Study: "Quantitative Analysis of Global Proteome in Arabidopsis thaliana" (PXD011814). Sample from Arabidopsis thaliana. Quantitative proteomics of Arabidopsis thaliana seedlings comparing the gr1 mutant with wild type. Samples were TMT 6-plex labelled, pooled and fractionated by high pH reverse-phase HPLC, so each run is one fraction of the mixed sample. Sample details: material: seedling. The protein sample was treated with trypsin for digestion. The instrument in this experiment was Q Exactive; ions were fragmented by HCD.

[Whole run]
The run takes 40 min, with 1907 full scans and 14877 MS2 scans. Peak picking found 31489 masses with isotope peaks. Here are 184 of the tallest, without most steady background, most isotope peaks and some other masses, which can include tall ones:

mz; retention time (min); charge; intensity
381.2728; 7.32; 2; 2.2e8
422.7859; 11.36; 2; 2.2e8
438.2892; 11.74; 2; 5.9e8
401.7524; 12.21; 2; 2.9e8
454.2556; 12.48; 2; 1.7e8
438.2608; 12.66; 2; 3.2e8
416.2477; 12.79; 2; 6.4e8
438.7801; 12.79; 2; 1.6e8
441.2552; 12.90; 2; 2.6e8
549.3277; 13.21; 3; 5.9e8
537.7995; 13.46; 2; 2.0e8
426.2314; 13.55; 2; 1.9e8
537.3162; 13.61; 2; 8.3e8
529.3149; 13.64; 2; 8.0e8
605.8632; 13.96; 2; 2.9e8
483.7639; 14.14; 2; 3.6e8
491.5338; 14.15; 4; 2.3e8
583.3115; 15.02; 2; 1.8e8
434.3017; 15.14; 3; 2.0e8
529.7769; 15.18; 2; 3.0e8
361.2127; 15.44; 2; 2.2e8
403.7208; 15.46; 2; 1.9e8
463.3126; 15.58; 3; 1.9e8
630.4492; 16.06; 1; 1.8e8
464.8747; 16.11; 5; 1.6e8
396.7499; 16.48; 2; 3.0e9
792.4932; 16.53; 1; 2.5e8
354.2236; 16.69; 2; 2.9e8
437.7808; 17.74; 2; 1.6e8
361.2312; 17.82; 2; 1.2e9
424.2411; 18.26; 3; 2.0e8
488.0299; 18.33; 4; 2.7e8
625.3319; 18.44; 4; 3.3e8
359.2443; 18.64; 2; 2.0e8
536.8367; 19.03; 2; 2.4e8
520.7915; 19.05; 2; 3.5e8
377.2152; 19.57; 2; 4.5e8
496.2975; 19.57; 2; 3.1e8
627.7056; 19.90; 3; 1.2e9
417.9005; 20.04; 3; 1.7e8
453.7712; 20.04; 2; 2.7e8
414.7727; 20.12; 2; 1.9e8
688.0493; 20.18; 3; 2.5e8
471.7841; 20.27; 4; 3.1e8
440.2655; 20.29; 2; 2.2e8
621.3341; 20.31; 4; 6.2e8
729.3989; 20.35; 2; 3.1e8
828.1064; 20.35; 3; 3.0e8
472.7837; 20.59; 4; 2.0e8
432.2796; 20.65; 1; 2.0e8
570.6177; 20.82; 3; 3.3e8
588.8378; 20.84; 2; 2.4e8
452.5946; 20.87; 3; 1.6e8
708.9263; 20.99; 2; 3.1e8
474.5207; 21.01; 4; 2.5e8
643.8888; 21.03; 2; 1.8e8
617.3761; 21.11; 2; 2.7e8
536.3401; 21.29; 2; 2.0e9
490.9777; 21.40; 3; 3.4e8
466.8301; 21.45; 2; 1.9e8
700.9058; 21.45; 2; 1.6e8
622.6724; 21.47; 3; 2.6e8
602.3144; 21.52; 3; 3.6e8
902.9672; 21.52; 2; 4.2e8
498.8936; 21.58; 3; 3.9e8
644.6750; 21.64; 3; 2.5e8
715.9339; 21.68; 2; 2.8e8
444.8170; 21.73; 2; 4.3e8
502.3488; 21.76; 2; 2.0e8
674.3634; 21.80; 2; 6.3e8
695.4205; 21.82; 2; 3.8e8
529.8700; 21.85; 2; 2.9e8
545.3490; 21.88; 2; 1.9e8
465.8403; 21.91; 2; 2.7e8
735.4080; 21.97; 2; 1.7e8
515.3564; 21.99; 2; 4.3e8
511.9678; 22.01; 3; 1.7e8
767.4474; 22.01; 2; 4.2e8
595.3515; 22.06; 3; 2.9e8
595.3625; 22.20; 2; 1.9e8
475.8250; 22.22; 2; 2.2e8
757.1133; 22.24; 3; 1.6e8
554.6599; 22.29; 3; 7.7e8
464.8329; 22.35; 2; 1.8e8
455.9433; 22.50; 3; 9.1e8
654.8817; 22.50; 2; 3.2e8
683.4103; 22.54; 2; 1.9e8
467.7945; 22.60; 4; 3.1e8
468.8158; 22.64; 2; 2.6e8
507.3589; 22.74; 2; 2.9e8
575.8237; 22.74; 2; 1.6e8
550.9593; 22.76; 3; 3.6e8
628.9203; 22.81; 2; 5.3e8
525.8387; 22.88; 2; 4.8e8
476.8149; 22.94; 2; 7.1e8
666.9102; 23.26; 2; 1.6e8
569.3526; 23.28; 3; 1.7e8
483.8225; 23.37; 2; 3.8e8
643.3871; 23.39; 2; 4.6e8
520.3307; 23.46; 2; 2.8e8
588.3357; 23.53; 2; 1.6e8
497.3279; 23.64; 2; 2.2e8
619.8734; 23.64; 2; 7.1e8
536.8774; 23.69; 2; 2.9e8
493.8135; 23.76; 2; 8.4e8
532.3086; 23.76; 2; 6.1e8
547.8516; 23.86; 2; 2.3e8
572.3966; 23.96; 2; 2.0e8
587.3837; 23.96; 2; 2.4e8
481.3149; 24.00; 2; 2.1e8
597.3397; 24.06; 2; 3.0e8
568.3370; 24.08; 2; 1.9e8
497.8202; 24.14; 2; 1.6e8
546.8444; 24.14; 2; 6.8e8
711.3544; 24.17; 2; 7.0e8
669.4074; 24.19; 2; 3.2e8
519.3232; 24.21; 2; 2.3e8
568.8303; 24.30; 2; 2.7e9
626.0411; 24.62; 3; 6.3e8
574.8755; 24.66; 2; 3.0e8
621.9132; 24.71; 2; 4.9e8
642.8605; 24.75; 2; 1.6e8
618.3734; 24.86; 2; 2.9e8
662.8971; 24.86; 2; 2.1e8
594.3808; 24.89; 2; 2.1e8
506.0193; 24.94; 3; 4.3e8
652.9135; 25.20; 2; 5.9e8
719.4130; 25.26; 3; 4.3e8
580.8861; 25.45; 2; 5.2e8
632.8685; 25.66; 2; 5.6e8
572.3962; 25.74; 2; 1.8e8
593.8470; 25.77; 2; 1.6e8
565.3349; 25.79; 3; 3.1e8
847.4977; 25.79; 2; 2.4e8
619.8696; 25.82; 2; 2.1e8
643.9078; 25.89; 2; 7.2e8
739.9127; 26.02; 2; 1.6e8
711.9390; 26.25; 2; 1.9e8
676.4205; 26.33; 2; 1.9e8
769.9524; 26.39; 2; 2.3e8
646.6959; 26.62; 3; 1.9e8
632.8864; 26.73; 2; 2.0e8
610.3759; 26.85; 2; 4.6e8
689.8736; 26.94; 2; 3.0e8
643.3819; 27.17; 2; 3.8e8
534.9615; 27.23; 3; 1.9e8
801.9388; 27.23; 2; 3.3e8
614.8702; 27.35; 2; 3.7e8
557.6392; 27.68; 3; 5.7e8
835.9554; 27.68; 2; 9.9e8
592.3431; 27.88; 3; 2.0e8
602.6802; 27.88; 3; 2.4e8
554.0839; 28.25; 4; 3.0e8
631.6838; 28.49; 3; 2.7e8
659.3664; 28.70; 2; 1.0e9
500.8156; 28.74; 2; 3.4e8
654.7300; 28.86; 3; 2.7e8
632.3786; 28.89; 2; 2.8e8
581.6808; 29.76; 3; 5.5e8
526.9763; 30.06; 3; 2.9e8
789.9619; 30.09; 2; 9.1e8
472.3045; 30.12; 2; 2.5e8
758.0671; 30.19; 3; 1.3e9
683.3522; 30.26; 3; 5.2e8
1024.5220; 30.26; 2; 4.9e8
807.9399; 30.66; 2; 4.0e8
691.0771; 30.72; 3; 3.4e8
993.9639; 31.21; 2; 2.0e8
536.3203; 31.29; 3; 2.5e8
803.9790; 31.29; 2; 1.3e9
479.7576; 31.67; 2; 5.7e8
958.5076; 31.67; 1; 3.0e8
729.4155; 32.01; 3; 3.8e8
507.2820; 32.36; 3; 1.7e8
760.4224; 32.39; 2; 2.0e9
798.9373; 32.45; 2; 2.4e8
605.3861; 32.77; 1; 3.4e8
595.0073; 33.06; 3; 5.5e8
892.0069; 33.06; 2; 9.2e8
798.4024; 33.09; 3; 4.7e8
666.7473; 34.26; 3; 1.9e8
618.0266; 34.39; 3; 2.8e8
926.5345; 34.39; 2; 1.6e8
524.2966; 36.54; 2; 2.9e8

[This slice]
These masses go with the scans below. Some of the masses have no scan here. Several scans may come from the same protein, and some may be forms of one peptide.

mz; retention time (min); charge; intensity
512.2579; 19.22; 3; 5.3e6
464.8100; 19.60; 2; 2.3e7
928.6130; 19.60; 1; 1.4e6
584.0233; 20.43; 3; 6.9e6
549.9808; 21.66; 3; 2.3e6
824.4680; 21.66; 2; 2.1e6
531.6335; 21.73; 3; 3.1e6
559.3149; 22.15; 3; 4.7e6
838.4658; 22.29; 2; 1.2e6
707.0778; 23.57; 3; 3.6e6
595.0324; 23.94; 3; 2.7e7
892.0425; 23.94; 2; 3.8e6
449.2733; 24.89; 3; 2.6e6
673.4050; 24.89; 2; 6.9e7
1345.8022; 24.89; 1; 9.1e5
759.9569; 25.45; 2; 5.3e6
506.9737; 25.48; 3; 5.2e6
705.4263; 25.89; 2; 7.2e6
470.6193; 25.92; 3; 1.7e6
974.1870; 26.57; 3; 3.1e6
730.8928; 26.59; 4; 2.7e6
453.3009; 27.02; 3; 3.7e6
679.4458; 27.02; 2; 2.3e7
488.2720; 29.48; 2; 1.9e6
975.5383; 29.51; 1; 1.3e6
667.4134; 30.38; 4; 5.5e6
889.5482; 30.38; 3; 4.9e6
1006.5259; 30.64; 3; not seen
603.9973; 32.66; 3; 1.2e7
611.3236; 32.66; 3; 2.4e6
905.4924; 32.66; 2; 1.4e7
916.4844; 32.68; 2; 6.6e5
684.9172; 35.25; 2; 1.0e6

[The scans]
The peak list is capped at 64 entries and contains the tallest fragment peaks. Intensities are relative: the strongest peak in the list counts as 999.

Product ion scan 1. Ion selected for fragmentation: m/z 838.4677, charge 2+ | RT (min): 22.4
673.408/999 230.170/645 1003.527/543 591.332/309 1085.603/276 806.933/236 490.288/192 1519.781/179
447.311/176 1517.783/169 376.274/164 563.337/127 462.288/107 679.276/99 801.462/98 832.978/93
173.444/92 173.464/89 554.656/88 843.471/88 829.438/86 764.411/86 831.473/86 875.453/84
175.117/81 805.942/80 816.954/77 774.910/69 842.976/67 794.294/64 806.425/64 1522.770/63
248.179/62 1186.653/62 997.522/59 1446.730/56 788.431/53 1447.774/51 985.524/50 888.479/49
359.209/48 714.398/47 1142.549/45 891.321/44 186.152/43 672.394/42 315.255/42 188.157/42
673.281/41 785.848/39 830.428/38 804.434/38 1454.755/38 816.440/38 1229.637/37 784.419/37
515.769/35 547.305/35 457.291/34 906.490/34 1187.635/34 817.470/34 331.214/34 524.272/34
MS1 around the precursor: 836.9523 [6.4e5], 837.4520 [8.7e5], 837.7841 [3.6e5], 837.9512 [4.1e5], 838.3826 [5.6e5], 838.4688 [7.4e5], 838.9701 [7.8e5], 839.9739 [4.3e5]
Candidates:
#1 [TMT6plex]-PYTPISDPEAK[TMT6plex] [0.99]
Protein: NADH-cytochrome b5 reductase-like protein (CBR2, P83291)
Peak assignments: y1 376.27 | y2 447.31 | y4 673.41 | y5 788.43 | y6 875.45 | y8 1085.60 | y9 1186.65 | b2 490.29 | b3 591.33 | b5 801.46 | b7 1003.53 | b9 1229.64 | b7-H2O 985.52 | a2 462.29 | a3 563.34 | whole tag 230.17

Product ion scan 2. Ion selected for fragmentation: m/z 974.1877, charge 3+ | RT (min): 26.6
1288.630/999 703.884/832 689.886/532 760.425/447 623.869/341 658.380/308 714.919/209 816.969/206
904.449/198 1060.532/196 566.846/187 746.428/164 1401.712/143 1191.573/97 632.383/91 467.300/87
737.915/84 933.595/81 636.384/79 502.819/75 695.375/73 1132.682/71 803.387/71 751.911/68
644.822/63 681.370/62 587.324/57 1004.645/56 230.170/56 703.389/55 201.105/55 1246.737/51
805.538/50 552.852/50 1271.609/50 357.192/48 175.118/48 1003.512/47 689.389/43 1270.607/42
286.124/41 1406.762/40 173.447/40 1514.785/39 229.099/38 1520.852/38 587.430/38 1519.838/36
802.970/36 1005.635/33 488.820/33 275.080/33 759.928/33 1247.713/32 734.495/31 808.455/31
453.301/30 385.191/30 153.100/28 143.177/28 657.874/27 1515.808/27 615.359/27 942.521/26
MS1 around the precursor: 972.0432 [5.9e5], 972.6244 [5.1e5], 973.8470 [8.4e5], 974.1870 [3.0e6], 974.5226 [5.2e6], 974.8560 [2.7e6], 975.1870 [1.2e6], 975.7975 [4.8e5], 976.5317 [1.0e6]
Candidates:
#1 [TMT6plex]-K[TMT6plex]FAQAQNC[Carbamidomethyl]LLPMGVTSENVAQR [0.99]
Protein: 3-ketoacyl-CoA thiolase 2, peroxisomal (PED1, Q56WD9)
Peak assignments: y1 175.12 | y5 587.32 | y7 803.39 | y8 904.45 | y9 1003.51 | y10 1060.53 | y11 1191.57 | y12 1288.63 | y12++ 644.82 | y13 1401.71 | y14 1514.79 | b1 587.43 | b2 734.50 | b3 805.54 | b4 933.60 | b4++ 467.30 | b5 1004.65 | b5++ 502.82 | b6 1132.68 | b6++ 566.85 | b7 1246.74 | b7++ 623.87 | b8 1406.76 | b8++ 703.88 | b9 1519.84 | b9++ 760.43 | b10++ 816.97 | y3-NH3 357.19 | y12-H2O 1270.61 | y12-NH3 1271.61 | b7-NH3++ 615.36 | b8-NH3++ 695.38 | b9-NH3++ 751.91 | b10-NH3++ 808.46 | PM-CO internal 201.11 | PM internal 229.10 | NC[Carbamidomethyl] internal 275.08 | PMG internal 286.12 | PMGV internal 385.19 | whole tag 230.17 | b9 isotope 1520.85

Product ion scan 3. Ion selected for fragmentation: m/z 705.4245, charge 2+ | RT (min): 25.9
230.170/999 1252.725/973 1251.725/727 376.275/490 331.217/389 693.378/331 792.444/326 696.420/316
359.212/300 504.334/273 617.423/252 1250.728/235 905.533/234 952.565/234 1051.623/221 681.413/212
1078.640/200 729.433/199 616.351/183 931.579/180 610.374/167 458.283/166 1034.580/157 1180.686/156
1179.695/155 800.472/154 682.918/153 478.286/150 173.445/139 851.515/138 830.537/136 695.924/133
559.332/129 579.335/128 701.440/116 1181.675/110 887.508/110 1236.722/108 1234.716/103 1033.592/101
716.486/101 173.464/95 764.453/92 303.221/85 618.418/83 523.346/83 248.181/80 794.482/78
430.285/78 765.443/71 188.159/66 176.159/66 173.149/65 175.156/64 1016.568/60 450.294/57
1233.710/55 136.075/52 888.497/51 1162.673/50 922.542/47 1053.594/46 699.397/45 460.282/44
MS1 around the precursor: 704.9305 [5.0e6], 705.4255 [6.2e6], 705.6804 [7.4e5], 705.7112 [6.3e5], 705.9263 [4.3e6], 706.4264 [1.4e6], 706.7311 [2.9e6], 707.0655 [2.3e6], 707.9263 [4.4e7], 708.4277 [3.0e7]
Candidates:
#1 [TMT6plex]-EVTGIASFK[TMT6plex] [0.99]
Protein: Acyl-coenzyme A oxidase 4, peroxisomal (ACX4, Q96329)
Peak assignments: y1 376.28 | y2 523.35 | y3 610.37 | y4 681.41 | y5 794.48 | y6 851.52 | y7 952.57 | y8 1051.62 | b1 359.21 | b2 458.28 | b3 559.33 | b4 616.35 | b5 729.43 | b6 800.47 | b7 887.51 | b8 1034.58 | b8-H2O 1016.57 | a1 331.22 | a2 430.29 | a5 701.44 | prec-H2O++ 696.42 | whole tag 230.17

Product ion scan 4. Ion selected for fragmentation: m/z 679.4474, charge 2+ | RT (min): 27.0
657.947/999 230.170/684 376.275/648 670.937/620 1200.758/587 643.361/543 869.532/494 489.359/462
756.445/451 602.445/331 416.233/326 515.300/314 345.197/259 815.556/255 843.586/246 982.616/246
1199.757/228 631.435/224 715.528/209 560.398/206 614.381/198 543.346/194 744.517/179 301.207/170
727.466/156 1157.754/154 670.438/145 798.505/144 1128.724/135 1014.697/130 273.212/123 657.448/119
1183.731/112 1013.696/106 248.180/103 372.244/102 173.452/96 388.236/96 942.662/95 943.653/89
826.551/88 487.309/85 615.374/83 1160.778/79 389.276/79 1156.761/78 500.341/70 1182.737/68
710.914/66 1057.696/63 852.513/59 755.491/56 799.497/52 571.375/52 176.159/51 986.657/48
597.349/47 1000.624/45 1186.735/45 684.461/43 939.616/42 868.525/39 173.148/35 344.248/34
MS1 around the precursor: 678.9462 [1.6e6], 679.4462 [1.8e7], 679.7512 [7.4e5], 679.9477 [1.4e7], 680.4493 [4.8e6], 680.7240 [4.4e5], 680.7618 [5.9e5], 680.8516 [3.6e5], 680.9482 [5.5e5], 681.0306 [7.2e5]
Candidates:
#1 [TMT6plex]-DAVQIIIK[TMT6plex] [0.90]
Protein: Probable phosphoglucomutase, cytoplasmic 1 (At1g23190, O49299)
Peak assignments: y1 376.28 | y2 489.36 | y3 602.45 | y4 715.53 | y5 843.59 | y6 942.66 | y7 1013.70 | b1 345.20 | b2 416.23 | b3 515.30 | b4 643.36 | b5 756.45 | b6 869.53 | b7 982.62 | y5-NH3 826.55 | a2 388.24 | a3 487.31 | prec-H2O++ 670.44 | prec-NH3++ 670.94 | whole tag 230.17 | y7 isotope 1014.70

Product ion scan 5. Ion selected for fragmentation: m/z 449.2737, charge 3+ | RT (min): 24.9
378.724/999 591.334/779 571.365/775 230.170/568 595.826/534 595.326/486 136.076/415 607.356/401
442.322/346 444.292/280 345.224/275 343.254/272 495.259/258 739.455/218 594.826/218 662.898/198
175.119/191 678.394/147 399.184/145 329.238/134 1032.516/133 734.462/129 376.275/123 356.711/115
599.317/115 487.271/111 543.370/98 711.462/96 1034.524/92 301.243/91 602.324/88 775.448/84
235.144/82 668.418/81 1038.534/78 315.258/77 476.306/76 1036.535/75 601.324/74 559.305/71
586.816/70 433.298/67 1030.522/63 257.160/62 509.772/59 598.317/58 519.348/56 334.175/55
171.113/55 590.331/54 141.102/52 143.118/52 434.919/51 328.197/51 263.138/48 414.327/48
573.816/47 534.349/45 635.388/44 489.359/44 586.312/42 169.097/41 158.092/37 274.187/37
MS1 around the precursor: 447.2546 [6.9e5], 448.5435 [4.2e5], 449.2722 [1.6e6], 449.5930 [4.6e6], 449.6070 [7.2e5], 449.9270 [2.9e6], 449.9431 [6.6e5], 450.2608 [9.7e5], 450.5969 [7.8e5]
Candidates:
#1 [TMT6plex]-LVEPAYVAVR [0.99]
Protein: Peptidase A1 domain-containing protein (At3g54400, A0A384KZH7)
Peak assignments: y1 175.12 | y2 274.19 | y3 345.22 | y4 444.29 | y5 607.36 | y6 678.39 | y7 775.45 | b1 343.25 | b2 442.32 | b3 571.37 | b4 668.42 | b5 739.46 | y1-NH3 158.09 | y2-NH3 257.16 | y3-NH3 328.20 | y5-NH3 590.33 | a1 315.26 | a2 414.33 | a3 543.37 | a5 711.46 | AYV internal 334.18 | immonium Y 136.08 | whole tag 230.17

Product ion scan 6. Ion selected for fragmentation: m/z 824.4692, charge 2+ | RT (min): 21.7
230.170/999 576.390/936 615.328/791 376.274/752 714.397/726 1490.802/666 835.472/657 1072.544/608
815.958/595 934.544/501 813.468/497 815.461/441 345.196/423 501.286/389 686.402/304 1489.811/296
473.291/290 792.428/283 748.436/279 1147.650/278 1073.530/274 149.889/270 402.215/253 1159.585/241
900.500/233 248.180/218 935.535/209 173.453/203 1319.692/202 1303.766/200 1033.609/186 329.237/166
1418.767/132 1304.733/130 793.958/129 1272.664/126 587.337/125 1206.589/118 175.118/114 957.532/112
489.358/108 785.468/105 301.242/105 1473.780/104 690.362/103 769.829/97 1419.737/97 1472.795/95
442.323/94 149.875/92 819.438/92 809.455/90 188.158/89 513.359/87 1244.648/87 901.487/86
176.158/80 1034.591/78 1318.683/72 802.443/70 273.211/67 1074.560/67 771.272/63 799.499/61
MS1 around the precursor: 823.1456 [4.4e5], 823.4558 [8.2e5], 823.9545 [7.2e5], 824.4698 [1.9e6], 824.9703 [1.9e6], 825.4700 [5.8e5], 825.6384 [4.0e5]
Candidates:
#1 [TMT6plex]-DGVNVVSGDSIK[TMT6plex] [0.99]
Protein: hypothetical protein (AT9943_LOCUS14375, A0A7G2EX61)
Peak assignments: y1 376.27 | y2 489.36 | y3 576.39 | y5 748.44 | y6 835.47 | y7 934.54 | y8 1033.61 | y9 1147.65 | b1 345.20 | b2 402.22 | b3 501.29 | b4 615.33 | b5 714.40 | b6 813.47 | b7 900.50 | b9 1072.54 | b10 1159.59 | b11 1272.66 | a3 473.29 | a4 587.34 | a5 686.40 | a6 785.47 | prec-H2O++ 815.46 | prec-NH3++ 815.96 | whole tag 230.17

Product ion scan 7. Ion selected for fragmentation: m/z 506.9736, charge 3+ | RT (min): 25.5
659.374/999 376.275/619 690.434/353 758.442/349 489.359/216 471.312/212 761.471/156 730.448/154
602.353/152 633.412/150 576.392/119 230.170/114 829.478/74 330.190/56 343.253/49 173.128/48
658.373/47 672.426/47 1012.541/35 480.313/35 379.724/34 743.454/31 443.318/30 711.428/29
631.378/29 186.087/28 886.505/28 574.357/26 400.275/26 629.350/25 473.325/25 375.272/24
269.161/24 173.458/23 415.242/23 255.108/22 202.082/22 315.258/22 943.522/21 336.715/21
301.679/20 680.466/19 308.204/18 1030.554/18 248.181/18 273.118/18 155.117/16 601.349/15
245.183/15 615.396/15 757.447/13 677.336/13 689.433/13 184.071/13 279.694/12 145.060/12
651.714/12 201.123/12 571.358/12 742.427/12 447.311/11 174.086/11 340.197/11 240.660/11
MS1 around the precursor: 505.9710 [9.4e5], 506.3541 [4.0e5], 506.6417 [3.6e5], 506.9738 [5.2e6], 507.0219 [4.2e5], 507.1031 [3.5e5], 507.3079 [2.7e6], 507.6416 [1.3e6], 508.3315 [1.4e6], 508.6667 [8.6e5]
Candidates:
#1 [TMT6plex]-LGAMGVAGGSIK[TMT6plex] [0.99]
Protein: Acyl-coenzyme A oxidase 4, peroxisomal (ACX4, Q96329)
Peak assignments: y1 376.28 | y2 489.36 | y2++ 245.18 | y3 576.39 | y4 633.41 | y5 690.43 | y6 761.47 | b1 343.25 | b2 400.28 | b3 471.31 | b4 602.35 | b5 659.37 | b6 758.44 | b7 829.48 | b8 886.51 | b9 943.52 | b10 1030.55 | y3-H2O++ 279.69 | y4-H2O 615.40 | y4-H2O++ 308.20 | y5-H2O 672.43 | y5-H2O++ 336.72 | y6-H2O 743.45 | b10-H2O 1012.54 | a1 315.26 | a3 443.32 | a4 574.36 | a5 631.38 | a6 730.45 | GS internal 145.06 | SI-CO internal 173.13 | GGS-H2O internal 184.07 | AGG internal 186.09 | SI internal 201.12 | GGS internal 202.08 | AGGS internal 273.12 | whole tag 230.17

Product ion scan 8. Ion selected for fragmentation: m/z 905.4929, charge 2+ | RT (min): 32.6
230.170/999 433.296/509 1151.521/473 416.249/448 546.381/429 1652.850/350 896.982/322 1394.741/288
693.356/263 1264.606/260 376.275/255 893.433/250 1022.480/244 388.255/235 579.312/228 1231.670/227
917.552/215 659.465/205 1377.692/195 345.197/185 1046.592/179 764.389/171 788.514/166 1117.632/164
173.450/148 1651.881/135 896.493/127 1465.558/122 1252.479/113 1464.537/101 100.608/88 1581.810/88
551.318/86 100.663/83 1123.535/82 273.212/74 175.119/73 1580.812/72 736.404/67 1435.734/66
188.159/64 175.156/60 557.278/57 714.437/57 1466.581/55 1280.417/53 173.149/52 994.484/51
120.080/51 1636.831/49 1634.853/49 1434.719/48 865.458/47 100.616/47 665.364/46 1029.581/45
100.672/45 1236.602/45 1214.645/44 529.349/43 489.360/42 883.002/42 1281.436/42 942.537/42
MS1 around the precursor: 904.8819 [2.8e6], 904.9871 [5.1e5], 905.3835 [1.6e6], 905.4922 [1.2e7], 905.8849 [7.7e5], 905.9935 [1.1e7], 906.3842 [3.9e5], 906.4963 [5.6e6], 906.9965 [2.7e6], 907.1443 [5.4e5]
Candidates:
#1 [TMT6plex]-WYNAEEEILGK[TMT6plex] [0.99]
Protein: Xylose isomerase (XYLA, Q9FKK7)
Peak assignments: y1 376.28 | y2 433.30 | y3 546.38 | y4 659.47 | y5 788.51 | y6 917.55 | y7 1046.59 | y8 1117.63 | y9 1231.67 | y10 1394.74 | b1 416.25 | b2 579.31 | b3 693.36 | b4 764.39 | b5 893.43 | b6 1022.48 | b7 1151.52 | b8 1264.61 | b9 1377.69 | b10 1434.72 | y3-NH3 529.35 | y9-NH3 1214.65 | a1 388.26 | a2 551.32 | a3 665.36 | a6 994.48 | a8 1236.60 | prec-H2O++ 896.49 | prec-NH3++ 896.98 | whole tag 230.17 | b10 isotope 1435.73

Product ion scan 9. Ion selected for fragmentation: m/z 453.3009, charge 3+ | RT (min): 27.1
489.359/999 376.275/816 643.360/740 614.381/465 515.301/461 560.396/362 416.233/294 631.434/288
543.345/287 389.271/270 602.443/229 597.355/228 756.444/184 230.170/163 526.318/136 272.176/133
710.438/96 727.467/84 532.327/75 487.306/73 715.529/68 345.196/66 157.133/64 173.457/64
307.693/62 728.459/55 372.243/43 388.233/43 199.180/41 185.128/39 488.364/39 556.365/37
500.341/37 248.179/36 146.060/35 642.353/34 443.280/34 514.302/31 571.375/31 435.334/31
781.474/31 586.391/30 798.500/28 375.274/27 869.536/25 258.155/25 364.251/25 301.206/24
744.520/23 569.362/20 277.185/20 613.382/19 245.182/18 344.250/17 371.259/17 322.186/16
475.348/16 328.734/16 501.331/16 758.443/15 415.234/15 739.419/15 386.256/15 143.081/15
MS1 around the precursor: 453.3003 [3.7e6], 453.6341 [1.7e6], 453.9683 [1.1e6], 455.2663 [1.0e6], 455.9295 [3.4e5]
Same neutral mass as scan 4, at another charge and at about the same time. The peaks in common include scan 4's b3, b4, b5, b6, y1, y2, y3 and y4.
Candidates:
#1 [TMT6plex]-DAVQIIIK[TMT6plex] [0.90]
Protein: Probable phosphoglucomutase, cytoplasmic 1 (At1g23190, O49299)
Peak assignments: y1 376.28 | y2 489.36 | y2++ 245.18 | y3 602.44 | y4 715.53 | b1 345.20 | b2 416.23 | b3 515.30 | b4 643.36 | b5 756.44 | b6 869.54 | b5-NH3 739.42 | a3 487.31 | whole tag 230.17

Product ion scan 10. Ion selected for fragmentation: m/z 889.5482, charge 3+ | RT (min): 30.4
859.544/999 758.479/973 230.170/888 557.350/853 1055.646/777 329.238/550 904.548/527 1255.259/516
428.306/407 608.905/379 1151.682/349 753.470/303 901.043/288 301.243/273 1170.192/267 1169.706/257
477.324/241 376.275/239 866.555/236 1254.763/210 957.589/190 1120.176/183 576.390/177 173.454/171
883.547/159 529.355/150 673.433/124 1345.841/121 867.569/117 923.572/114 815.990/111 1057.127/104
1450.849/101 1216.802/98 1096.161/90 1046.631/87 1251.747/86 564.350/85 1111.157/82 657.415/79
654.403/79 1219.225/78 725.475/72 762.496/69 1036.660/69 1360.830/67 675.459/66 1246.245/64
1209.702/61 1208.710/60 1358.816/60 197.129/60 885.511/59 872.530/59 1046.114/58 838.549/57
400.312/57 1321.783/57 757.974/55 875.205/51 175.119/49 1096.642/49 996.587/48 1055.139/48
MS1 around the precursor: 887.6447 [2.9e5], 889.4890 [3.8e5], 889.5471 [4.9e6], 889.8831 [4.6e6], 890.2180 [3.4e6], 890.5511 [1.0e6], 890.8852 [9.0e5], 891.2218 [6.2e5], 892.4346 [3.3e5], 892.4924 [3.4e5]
Candidates:
#1 [TMT6plex]-VVEPVIGLDGIEK[TMT6plex]PSVVTK[TMT6plex] [0.99]
Protein: Dihydrolipoyllysine-residue acetyltransferase component 1 of pyruvate dehydrogenase complex, mitochondrial (LTA3, Q0WQF7)
Peak assignments: y1 376.28 | y2 477.32 | y3 576.39 | y4 675.46 | y5 762.50 | y6 859.54 | y7 1216.80 | y7++ 608.91 | y8 1345.84 | y8++ 673.43 | y10++ 758.48 | y11++ 815.99 | y12++ 872.53 | y13++ 901.04 | y14++ 957.59 | y16++ 1055.65 | y17++ 1120.18 | y18++ 1169.71 | b1 329.24 | b2 428.31 | b3 557.35 | b4 654.40 | b5 753.47 | b6 866.56 | b7 923.57 | b8 1036.66 | b9 1151.68 | b10 1208.71 | b11 1321.78 | b12 1450.85 | b13++ 904.55 | b15++ 996.59 | b16++ 1046.11 | y16-H2O++ 1046.63 | y17-H2O++ 1111.16 | a1 301.24 | a2 400.31 | a3 529.36 | a5 725.48 | prec-H2O+++ 883.55 | PV internal 197.13 | GIEK[TMT6plex] internal 657.42 | whole tag 230.17

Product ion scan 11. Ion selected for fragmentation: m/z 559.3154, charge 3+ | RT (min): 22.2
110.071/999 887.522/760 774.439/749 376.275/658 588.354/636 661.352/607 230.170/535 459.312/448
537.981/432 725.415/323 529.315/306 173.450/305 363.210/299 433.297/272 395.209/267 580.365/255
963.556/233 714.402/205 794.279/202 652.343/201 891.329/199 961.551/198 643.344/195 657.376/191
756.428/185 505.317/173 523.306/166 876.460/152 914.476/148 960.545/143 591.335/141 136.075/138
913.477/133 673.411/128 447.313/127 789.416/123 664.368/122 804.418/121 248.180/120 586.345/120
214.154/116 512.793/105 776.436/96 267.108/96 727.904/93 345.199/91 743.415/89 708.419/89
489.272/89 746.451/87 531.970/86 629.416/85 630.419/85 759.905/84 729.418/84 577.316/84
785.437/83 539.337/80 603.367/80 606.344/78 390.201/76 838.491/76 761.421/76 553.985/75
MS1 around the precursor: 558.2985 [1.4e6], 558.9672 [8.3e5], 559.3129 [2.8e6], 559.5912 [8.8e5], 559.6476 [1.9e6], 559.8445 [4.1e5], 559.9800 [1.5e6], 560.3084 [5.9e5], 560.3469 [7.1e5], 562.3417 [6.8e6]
Candidates:
#1 [TMT6plex]-C[Carbamidomethyl]VATLLHEM[Oxidation]K[TMT6plex] [0.99]
Protein: 3-ketoacyl-CoA thiolase 2, peroxisomal (PED1, Q56WD9) (or a close relative)
Peak assignments: y1 376.28 | y2 523.31 | y3 652.34 | y4 789.42 | y4++ 395.21 | b1 390.20 | b2 489.27 | b4 661.35 | b5 774.44 | b6 887.52 | b7++ 512.79 | b8++ 577.32 | y2-CH4SO 459.31 | y3-CH4SO 588.35 | y4-CH4SO 725.42 | y4-CH4SO++ 363.21 | b4-H2O 643.34 | b5-H2O 756.43 | prec-CH4SO+++ 537.98 | immonium H 110.07 | whole tag 230.17

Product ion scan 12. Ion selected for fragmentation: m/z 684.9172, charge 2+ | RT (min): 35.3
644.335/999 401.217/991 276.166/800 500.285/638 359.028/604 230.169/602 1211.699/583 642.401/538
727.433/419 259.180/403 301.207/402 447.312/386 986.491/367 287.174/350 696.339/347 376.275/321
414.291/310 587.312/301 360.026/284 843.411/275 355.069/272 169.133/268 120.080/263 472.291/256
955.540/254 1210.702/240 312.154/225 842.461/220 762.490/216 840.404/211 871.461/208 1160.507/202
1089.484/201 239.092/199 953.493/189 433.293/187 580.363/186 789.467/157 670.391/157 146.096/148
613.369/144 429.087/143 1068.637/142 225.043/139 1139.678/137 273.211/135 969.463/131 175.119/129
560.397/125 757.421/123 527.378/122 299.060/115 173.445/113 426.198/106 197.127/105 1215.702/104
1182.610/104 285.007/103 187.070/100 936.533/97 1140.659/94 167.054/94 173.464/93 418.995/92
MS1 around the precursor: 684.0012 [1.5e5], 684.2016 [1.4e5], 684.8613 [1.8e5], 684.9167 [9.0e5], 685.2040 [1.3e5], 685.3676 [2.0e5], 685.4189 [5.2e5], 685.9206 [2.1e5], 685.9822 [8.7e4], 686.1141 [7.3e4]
Candidates:
#1 [TMT6plex]-AILDFFGK[TMT6plex] [0.99]
Protein: Nuclear transport factor 2 domain-containing protein (At1g71480, A0A654EN51)
Peak assignments: y1 376.28 | y2 433.29 | y3 580.36 | y4 727.43 | y5 842.46 | y6 955.54 | y7 1068.64 | b1 301.21 | b2 414.29 | b3 527.38 | b4 642.40 | b5 789.47 | b6 936.53 | a1 273.21 | immonium F 120.08 | whole tag 230.17

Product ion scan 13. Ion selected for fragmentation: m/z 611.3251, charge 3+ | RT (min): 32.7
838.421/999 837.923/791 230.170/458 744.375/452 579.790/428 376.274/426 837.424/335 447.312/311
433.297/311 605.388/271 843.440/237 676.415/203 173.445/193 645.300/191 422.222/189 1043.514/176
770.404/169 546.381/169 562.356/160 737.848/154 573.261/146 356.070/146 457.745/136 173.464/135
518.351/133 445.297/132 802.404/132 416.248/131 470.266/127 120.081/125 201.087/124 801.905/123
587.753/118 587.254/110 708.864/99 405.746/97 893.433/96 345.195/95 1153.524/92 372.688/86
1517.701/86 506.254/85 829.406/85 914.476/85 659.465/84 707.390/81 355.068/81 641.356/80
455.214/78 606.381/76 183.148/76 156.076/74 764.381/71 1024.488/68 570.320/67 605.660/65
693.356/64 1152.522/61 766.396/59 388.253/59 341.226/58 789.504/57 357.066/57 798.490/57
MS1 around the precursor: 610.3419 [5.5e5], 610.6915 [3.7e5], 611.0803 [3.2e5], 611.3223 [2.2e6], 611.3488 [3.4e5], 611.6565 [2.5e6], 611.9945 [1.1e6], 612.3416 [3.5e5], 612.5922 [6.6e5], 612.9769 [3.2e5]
Against scan 8, the neutral mass is about 21.98 Da heavier. The peaks in common include scan 8's b1, b3, b4, b5, y1, y2, y3 and y4.
Candidates:
#1 [TMT6plex]-WYNAEEEILGK[TMT6plex] with a sodium ion in place of a proton (+21.982 Da) (unlocalised) [0.90]
Protein: Xylose isomerase (XYLA, Q9FKK7)
Peak assignments: y1 376.27 | y2 433.30 | y3 546.38 | y4 659.47 | y5++ 405.75 | y6++ 470.27 | y10++ 708.86 | b1 416.25 | b3 693.36 | b4 764.38 | b5 893.43 | a1 388.25 | whole tag 230.17

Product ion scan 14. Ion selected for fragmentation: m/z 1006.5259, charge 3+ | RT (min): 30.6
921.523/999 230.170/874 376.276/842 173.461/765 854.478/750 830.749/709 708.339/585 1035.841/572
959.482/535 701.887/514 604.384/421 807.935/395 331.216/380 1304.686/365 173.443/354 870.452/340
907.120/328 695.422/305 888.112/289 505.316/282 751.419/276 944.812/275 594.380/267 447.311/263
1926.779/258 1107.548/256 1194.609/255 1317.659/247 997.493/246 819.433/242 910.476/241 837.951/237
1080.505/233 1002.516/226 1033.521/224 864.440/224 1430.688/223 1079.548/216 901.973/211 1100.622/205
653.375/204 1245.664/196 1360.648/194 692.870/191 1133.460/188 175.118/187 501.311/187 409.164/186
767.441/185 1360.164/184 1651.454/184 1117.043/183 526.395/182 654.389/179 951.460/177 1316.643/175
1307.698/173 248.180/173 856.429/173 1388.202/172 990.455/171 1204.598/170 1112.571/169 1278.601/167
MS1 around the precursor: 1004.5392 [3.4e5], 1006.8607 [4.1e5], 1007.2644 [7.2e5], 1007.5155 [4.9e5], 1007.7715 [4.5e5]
Candidates:
#1 [TMT6plex]-K[TMT6plex]EWVENTGVGDEDFVSYVEK[TMT6plex] [0.98]
Protein: hypothetical protein (AT9943_LOCUS14375, A0A7G2EX61)
Peak assignments: y1 376.28 | y2 505.32 | y3 604.38 | y4 767.44 | y5 854.48 | y7 1100.62 | b4++ 501.31 | b8++ 701.89 | b9++ 751.42 | b12++ 901.97 | b13++ 959.48 | b16-H2O++ 1117.04 | whole tag 230.17

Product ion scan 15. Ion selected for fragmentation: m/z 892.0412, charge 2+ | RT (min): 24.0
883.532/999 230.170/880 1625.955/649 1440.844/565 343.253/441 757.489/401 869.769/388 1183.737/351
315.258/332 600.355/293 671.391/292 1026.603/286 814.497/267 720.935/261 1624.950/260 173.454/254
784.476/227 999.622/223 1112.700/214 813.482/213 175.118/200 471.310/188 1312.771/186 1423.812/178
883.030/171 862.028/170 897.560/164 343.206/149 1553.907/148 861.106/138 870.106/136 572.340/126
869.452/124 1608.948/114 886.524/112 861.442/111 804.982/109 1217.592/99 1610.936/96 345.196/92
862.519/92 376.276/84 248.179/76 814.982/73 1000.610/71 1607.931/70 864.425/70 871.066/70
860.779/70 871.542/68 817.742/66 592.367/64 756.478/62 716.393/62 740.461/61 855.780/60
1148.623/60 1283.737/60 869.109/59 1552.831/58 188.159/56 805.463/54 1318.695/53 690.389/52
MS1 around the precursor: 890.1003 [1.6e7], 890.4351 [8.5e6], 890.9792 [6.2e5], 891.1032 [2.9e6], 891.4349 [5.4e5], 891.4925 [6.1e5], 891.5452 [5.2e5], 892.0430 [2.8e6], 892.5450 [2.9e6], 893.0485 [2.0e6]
Candidates:
#1 [TMT6plex]-IQEALLEGK[TMT6plex]PAR [0.99]
Protein: Obg-like ATPase 1 (ENGD-2, F4I3J0)
Peak assignments: y1 175.12 | y3 343.21 | y5 757.49 | y6 886.52 | y7 999.62 | y8 1112.70 | y9 1183.74 | y9++ 592.37 | y10 1312.77 | y11 1440.84 | b1 343.25 | b2 471.31 | b3 600.36 | b4 671.39 | b5 784.48 | b6 897.56 | b7 1026.60 | b9++ 720.94 | b11 1608.95 | b11++ 804.98 | y5-NH3 740.46 | y11-NH3 1423.81 | a1 315.26 | a5 756.48 | prec-H2O++ 883.03 | prec-NH3++ 883.53 | whole tag 230.17

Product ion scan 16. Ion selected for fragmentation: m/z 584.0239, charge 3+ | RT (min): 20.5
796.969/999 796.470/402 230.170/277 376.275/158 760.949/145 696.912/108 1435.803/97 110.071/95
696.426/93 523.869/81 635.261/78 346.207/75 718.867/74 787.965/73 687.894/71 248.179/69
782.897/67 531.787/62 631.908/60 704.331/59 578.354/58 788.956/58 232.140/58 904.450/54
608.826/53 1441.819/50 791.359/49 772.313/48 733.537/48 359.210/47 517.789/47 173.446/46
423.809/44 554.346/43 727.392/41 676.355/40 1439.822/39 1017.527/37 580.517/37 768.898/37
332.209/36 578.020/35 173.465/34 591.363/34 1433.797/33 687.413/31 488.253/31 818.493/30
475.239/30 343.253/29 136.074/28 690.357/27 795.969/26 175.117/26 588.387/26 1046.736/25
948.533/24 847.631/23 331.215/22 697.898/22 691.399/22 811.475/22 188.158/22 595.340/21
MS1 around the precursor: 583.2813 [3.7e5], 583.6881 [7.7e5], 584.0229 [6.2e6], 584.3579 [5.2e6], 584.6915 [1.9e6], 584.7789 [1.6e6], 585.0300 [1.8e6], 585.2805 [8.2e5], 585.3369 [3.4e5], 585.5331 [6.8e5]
Candidates:
#1 [TMT6plex]-EESESLLK[TMT6plex]K[TMT6plex] [0.99]
Protein: hypothetical protein (AT9943_LOCUS14375, A0A7G2EX61)
Peak assignments: y1 376.28 | y2 733.54 | y3++ 423.81 | y5 1046.74 | y5++ 523.87 | y6++ 588.39 | y7++ 631.91 | y8++ 696.43 | b1 359.21 | b2 488.25 | b4 704.33 | b5 791.36 | b6 904.45 | b7 1017.53 | b8++ 687.89 | y8-H2O++ 687.41 | a1 331.22 | prec-H2O+++ 578.02 | prec-NH3+++ 578.35 | whole tag 230.17

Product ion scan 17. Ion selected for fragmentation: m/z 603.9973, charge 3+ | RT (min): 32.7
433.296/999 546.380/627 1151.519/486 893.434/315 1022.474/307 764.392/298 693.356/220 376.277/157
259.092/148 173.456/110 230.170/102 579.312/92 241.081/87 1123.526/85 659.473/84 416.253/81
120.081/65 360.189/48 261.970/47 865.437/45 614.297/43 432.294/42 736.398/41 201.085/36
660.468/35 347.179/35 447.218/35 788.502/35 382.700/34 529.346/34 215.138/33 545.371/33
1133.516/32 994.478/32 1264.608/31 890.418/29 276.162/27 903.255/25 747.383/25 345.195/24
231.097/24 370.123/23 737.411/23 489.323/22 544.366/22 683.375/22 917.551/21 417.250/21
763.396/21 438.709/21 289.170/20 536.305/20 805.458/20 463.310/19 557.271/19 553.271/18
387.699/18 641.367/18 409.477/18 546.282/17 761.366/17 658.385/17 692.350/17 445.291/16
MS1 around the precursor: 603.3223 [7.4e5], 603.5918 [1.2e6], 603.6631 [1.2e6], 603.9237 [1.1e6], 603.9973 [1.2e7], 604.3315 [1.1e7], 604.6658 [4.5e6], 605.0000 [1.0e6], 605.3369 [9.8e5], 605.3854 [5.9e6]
Same neutral mass as scan 8, at another charge and at about the same time. The peaks in common include that scan's b6, b7, b8, y1, y2, y3, y5 and y6.
Candidates:
#1 [TMT6plex]-WYNAEEEILGK[TMT6plex] [0.99]
Protein: Xylose isomerase (XYLA, Q9FKK7)
Peak assignments: y1 376.28 | y2 433.30 | y3 546.38 | y5 788.50 | y6 917.55 | b1 416.25 | b2 579.31 | b3 693.36 | b4 764.39 | b5 893.43 | b6 1022.47 | b7 1151.52 | b8 1264.61 | b7-H2O 1133.52 | a4 736.40 | a5 865.44 | a6 994.48 | a7 1123.53 | AE internal 201.09 | EE-CO internal 231.10 | EE-H2O internal 241.08 | EE internal 259.09 | whole tag 230.17

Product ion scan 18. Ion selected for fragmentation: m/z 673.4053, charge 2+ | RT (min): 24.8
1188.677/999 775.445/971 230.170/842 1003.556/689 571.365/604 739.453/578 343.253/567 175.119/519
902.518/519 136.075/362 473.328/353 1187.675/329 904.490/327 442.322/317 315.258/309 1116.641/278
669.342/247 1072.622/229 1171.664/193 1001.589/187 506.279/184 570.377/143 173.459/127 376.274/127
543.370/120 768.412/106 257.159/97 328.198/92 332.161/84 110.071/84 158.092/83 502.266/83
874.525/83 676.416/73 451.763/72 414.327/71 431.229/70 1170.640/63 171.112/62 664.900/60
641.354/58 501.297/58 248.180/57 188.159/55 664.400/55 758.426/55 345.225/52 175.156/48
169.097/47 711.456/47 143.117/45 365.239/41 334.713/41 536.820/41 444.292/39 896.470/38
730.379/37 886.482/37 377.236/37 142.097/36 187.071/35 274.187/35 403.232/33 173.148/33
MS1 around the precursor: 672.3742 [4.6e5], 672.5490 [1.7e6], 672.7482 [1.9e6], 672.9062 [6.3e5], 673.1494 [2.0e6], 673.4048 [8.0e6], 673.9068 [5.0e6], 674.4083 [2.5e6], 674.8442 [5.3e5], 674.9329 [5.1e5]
Same neutral mass as scan 5, in a different charge state and at about the same time. Recurring here: scan 5's b2, b3, b5, y1, y2, y3, y4 and y7.
Candidates:
#1 [TMT6plex]-LVEPAYVAVR [0.99]
Protein: Peptidase A1 domain-containing protein (At3g54400, A0A384KZH7)
Peak assignments: y1 175.12 | y2 274.19 | y3 345.23 | y4 444.29 | y7 775.45 | y8 904.49 | y9 1003.56 | b1 343.25 | b2 442.32 | b3 571.37 | b5 739.45 | b6 902.52 | b7 1001.59 | b8 1072.62 | y1-NH3 158.09 | y2-NH3 257.16 | y3-NH3 328.20 | y7-NH3 758.43 | y8-H2O 886.48 | a1 315.26 | a2 414.33 | a3 543.37 | a5 711.46 | a6 874.53 | prec-H2O++ 664.40 | VA-CO internal 143.12 | PA internal 169.10 | VA internal 171.11 | PAY internal 332.16 | PAYV internal 431.23 | PAYVA internal 502.27 | immonium Y 136.08 | whole tag 230.17 | prec-H2O++ isotope 664.90

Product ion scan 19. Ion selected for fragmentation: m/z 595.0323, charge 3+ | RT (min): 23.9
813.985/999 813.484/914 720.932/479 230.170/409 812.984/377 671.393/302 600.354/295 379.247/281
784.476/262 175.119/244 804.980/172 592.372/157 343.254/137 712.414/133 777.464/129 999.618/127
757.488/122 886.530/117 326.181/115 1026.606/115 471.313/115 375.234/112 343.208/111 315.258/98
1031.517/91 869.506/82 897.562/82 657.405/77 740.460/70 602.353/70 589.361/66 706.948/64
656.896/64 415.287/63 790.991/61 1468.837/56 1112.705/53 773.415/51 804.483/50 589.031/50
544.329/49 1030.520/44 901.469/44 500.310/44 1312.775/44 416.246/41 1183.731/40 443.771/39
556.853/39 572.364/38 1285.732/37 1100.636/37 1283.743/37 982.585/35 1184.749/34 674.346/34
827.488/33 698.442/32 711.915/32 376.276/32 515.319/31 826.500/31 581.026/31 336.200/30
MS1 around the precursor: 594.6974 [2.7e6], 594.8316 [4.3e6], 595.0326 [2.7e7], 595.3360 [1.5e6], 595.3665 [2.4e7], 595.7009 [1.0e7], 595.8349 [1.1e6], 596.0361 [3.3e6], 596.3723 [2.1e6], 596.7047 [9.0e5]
The same neutral mass as scan 15, in a different charge state and at about the same time. Shared peaks include that scan's y3, y5, y6, y7, y8, y9, y9++ and y10.
Candidates:
#1 [TMT6plex]-IQEALLEGK[TMT6plex]PAR [0.99]
Protein: Obg-like ATPase 1 (ENGD-2, F4I3J0)
Peak assignments: y1 175.12 | y3 343.21 | y5 757.49 | y5++ 379.25 | y6 886.53 | y6++ 443.77 | y7 999.62 | y7++ 500.31 | y8 1112.71 | y8++ 556.85 | y9 1183.73 | y9++ 592.37 | y10 1312.78 | y10++ 656.90 | b1 343.25 | b2 471.31 | b3 600.35 | b4 671.39 | b5 784.48 | b6 897.56 | b7 1026.61 | y3-NH3 326.18 | y5-NH3 740.46 | y6-NH3 869.51 | y7-NH3 982.59 | y11-H2O++ 711.92 | y11-NH3++ 712.41 | a1 315.26 | a3 572.36 | prec-H2O+++ 589.03 | prec-NH3+++ 589.36 | GK[TMT6plex] internal 415.29 | EGK[TMT6plex] internal 544.33 | whole tag 230.17

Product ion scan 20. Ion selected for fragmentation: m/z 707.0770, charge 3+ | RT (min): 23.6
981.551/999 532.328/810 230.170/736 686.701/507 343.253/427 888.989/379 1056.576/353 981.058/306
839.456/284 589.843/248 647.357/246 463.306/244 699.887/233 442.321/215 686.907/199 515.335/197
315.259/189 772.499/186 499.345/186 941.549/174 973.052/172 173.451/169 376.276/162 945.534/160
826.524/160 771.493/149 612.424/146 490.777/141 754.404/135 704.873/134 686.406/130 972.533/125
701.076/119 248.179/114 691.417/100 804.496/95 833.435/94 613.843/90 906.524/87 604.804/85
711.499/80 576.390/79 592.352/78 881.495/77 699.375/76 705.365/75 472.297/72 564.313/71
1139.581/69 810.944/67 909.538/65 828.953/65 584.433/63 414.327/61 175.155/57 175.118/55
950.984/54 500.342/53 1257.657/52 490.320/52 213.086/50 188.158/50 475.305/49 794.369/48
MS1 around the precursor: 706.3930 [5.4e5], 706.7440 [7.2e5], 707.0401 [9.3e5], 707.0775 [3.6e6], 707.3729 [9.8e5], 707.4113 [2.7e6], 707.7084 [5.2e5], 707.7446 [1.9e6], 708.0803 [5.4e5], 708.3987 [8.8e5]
Candidates:
#1 [TMT6plex]-LVGIVDDDGGK[TMT6plex]ESK[TMT6plex] [0.99]
Protein: SART-1 family protein DOT2 (DOT2, Q9LFE0)
Peak assignments: y1 376.28 | y2 463.31 | y3 592.35 | y4++ 475.31 | y6++ 532.33 | y7++ 589.84 | y8++ 647.36 | y9++ 704.87 | y10++ 754.40 | y11++ 810.94 | y12++ 839.46 | y13++ 888.99 | b1 343.25 | b2 442.32 | b3 499.35 | b4 612.42 | b5 711.50 | b6 826.52 | b7 941.55 | b8 1056.58 | b12++ 828.95 | a1 315.26 | a2 414.33 | a4 584.43 | prec-H2O+++ 701.08 | whole tag 230.17

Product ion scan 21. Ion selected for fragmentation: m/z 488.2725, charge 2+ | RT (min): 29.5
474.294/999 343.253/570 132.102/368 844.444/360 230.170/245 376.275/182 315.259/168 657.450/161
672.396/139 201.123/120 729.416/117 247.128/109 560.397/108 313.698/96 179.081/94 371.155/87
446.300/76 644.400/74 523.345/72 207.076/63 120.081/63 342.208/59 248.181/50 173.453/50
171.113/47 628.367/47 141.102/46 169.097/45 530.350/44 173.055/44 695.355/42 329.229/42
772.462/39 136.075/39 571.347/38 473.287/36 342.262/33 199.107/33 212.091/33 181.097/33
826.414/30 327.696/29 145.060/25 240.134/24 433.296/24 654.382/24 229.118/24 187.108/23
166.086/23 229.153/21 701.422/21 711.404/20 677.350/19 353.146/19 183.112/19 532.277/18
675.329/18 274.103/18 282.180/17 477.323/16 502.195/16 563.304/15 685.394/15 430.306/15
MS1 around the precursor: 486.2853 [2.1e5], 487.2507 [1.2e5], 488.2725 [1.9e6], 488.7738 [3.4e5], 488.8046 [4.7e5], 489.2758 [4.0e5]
Candidates:
#1 [TMT6plex]-IMPTGDI [0.99]
Protein: Ankyrin repeat domain-containing protein EMB506, chloroplastic (EMB506, Q9SQK3)
Peak assignments: y1 132.10 | y2 247.13 | b1 343.25 | b2 474.29 | b3 571.35 | b4 672.40 | b5 729.42 | b6 844.44 | y2-H2O 229.12 | b4-H2O 654.38 | b5-H2O 711.40 | a1 315.26 | a2 446.30 | a4 644.40 | a5 701.42 | GD-CO internal 145.06 | PT-CO internal 171.11 | GD internal 173.06 | PT-H2O internal 181.10 | PT internal 199.11 | TGD internal 274.10 | PTGD internal 371.16 | whole tag 230.17

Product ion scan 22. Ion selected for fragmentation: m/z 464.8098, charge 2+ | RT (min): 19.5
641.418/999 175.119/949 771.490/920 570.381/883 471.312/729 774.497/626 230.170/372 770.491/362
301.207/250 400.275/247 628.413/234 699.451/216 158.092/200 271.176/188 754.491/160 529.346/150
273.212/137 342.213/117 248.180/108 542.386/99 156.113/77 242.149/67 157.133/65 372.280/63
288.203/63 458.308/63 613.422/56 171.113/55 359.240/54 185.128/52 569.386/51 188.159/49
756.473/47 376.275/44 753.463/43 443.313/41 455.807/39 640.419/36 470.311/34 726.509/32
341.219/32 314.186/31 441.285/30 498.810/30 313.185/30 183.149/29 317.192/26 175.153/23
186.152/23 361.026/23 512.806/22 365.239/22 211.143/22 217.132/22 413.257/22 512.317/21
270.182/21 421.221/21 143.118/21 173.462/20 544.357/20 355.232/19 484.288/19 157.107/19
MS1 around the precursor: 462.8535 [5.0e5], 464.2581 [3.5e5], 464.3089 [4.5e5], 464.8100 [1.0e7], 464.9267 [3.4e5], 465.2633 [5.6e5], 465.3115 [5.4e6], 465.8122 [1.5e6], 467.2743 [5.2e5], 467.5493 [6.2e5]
Candidates:
#1 [TMT6plex]-AVAVALR [0.98]
Protein: Dihydrolipoyllysine-residue acetyltransferase component 1 of pyruvate dehydrogenase complex, mitochondrial (LTA3, Q0WQF7)
Peak assignments: y1 175.12 | y2 288.20 | y3 359.24 | y4 458.31 | y5 529.35 | y6 628.41 | b1 301.21 | b2 400.28 | b3 471.31 | b4 570.38 | b5 641.42 | y1-H2O 157.11 | y1-NH3 158.09 | y2-NH3 271.18 | y3-NH3 342.21 | y4-NH3 441.29 | y5-NH3 512.32 | a1 273.21 | a2 372.28 | a3 443.31 | a4 542.39 | a5 613.42 | prec-H2O++ 455.81 | VA-CO internal 143.12 | AL-CO internal 157.13 | VA internal 171.11 | AL internal 185.13 | AVA internal 242.15 | VAV internal 270.18 | VAVA internal 341.22 | AVAL internal 355.23 | whole tag 230.17

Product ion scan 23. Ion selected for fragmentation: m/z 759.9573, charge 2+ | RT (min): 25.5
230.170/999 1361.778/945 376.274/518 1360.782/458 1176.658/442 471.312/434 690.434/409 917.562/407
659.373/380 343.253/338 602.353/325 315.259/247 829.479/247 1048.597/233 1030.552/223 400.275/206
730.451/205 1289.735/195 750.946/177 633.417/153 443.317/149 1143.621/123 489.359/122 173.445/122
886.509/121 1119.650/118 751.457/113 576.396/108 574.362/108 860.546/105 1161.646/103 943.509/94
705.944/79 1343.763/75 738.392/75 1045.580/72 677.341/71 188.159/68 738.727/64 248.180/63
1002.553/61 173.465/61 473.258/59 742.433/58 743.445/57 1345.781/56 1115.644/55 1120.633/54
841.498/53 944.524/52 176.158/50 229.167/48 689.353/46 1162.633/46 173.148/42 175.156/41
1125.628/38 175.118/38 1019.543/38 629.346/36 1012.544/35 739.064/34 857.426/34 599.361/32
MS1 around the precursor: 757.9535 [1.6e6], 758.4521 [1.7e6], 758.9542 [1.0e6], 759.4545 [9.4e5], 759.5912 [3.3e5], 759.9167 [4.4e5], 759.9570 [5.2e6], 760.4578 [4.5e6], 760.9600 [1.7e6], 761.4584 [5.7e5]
Same neutral mass as scan 7, in a different charge state and at about the same time. Shared peaks include scan 7's b7, b8, b10, y1, y2, y3, y4 and y5.
Candidates:
#1 [TMT6plex]-LGAMGVAGGSIK[TMT6plex] [0.99]
Protein: Acyl-coenzyme A oxidase 4, peroxisomal (ACX4, Q96329)
Peak assignments: y1 376.27 | y2 489.36 | y3 576.40 | y4 633.42 | y5 690.43 | y7 860.55 | y8 917.56 | y9 1048.60 | y11 1176.66 | b1 343.25 | b2 400.28 | b3 471.31 | b4 602.35 | b5 659.37 | b7 829.48 | b8 886.51 | b10 1030.55 | b10-H2O 1012.54 | b11-H2O 1125.63 | a1 315.26 | a3 443.32 | a10 1002.55 | prec-H2O++ 750.95 | whole tag 230.17

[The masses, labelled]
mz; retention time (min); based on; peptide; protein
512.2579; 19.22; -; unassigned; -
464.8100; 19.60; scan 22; [TMT6plex]-AVAVALR; LTA3
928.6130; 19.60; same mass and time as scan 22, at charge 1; [TMT6plex]-AVAVALR; LTA3
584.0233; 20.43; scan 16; [TMT6plex]-EESESLLK[TMT6plex]K[TMT6plex]; hypothetical protein (A0A7G2EX61)
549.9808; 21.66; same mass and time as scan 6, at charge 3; [TMT6plex]-DGVNVVSGDSIK[TMT6plex]; hypothetical protein (A0A7G2EX61)
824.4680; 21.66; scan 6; [TMT6plex]-DGVNVVSGDSIK[TMT6plex]; hypothetical protein (A0A7G2EX61)
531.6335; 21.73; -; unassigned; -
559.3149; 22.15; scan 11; [TMT6plex]-C[Carbamidomethyl]VATLLHEM[Oxidation]K[TMT6plex]; PED1 (or a close relative)
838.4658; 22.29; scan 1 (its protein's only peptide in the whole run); [TMT6plex]-PYTPISDPEAK[TMT6plex]; CBR2 (rests on one peptide)
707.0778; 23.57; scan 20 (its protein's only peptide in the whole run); [TMT6plex]-LVGIVDDDGGK[TMT6plex]ESK[TMT6plex]; DOT2 (rests on one peptide)
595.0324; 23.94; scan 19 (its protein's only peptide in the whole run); [TMT6plex]-IQEALLEGK[TMT6plex]PAR; ENGD-2 (rests on one peptide)
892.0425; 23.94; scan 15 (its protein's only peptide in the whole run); [TMT6plex]-IQEALLEGK[TMT6plex]PAR; ENGD-2 (rests on one peptide)
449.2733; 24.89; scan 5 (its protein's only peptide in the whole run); [TMT6plex]-LVEPAYVAVR; Peptidase A1 domain-containing protein (A0A384KZH7) (rests on one peptide)
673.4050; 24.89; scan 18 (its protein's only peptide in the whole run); [TMT6plex]-LVEPAYVAVR; Peptidase A1 domain-containing protein (A0A384KZH7) (rests on one peptide)
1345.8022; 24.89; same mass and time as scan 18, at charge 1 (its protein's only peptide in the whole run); [TMT6plex]-LVEPAYVAVR; Peptidase A1 domain-containing protein (A0A384KZH7) (rests on one peptide)
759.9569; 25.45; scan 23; [TMT6plex]-LGAMGVAGGSIK[TMT6plex]; ACX4
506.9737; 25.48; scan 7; [TMT6plex]-LGAMGVAGGSIK[TMT6plex]; ACX4
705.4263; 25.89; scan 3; [TMT6plex]-EVTGIASFK[TMT6plex]; ACX4
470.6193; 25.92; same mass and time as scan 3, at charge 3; [TMT6plex]-EVTGIASFK[TMT6plex]; ACX4
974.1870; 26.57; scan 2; [TMT6plex]-K[TMT6plex]FAQAQNC[Carbamidomethyl]LLPMGVTSENVAQR; PED1
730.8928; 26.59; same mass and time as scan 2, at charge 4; [TMT6plex]-K[TMT6plex]FAQAQNC[Carbamidomethyl]LLPMGVTSENVAQR; PED1
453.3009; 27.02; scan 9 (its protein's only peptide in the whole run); [TMT6plex]-DAVQIIIK[TMT6plex]; At1g23190 (rests on one peptide)
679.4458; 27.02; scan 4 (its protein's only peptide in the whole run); [TMT6plex]-DAVQIIIK[TMT6plex]; At1g23190 (rests on one peptide)
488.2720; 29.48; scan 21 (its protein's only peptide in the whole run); [TMT6plex]-IMPTGDI; EMB506 (rests on one peptide)
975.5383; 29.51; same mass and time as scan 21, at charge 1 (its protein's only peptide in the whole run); [TMT6plex]-IMPTGDI; EMB506 (rests on one peptide)
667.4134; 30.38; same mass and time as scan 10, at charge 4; [TMT6plex]-VVEPVIGLDGIEK[TMT6plex]PSVVTK[TMT6plex]; LTA3
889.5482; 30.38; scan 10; [TMT6plex]-VVEPVIGLDGIEK[TMT6plex]PSVVTK[TMT6plex]; LTA3
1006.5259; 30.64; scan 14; [TMT6plex]-K[TMT6plex]EWVENTGVGDEDFVSYVEK[TMT6plex]; hypothetical protein (A0A7G2EX61)
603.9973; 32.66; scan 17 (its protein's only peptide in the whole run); [TMT6plex]-WYNAEEEILGK[TMT6plex]; XYLA (rests on one peptide)
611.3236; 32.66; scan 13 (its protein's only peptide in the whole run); [TMT6plex]-WYNAEEEILGK[TMT6plex] with a sodium ion in place of a proton (+21.982 Da); the site is not settled; XYLA (rests on one peptide)
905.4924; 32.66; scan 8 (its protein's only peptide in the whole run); [TMT6plex]-WYNAEEEILGK[TMT6plex]; XYLA (rests on one peptide)
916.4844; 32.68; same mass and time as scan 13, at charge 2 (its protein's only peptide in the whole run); [TMT6plex]-WYNAEEEILGK[TMT6plex] plus a sodium ion in place of a proton (+21.982 Da), site not determined; XYLA (rests on one peptide)
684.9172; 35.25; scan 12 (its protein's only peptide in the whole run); [TMT6plex]-AILDFFGK[TMT6plex]; Nuclear transport factor 2 domain-containing protein (A0A654EN51) (rests on one peptide)

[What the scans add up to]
- Scans 2 and 11: 2 peptides of 3-ketoacyl-CoA thiolase 2, peroxisomal (PED1, Q56WD9). These scans cover residues 185-206 and 402-411 of its 462 residues. 1 of the peptides could also come from a close relative.
- Scans 3, 7 and 23: 2 peptides of Acyl-coenzyme A oxidase 4, peroxisomal (ACX4, Q96329). These scans cover residues 95-106 and 421-429 of its 436 residues.
- Scans 6, 14 and 16: 3 peptides of hypothetical protein (AT9943_LOCUS14375, A0A7G2EX61). These scans cover residues 504-512, 630-641 and 696-715 of its 748 residues.
- Scans 10 and 22: 2 peptides of Dihydrolipoyllysine-residue acetyltransferase component 1 of pyruvate dehydrogenase complex, mitochondrial (LTA3, Q0WQF7). These scans cover residues 468-474 and 583-601 of its 637 residues.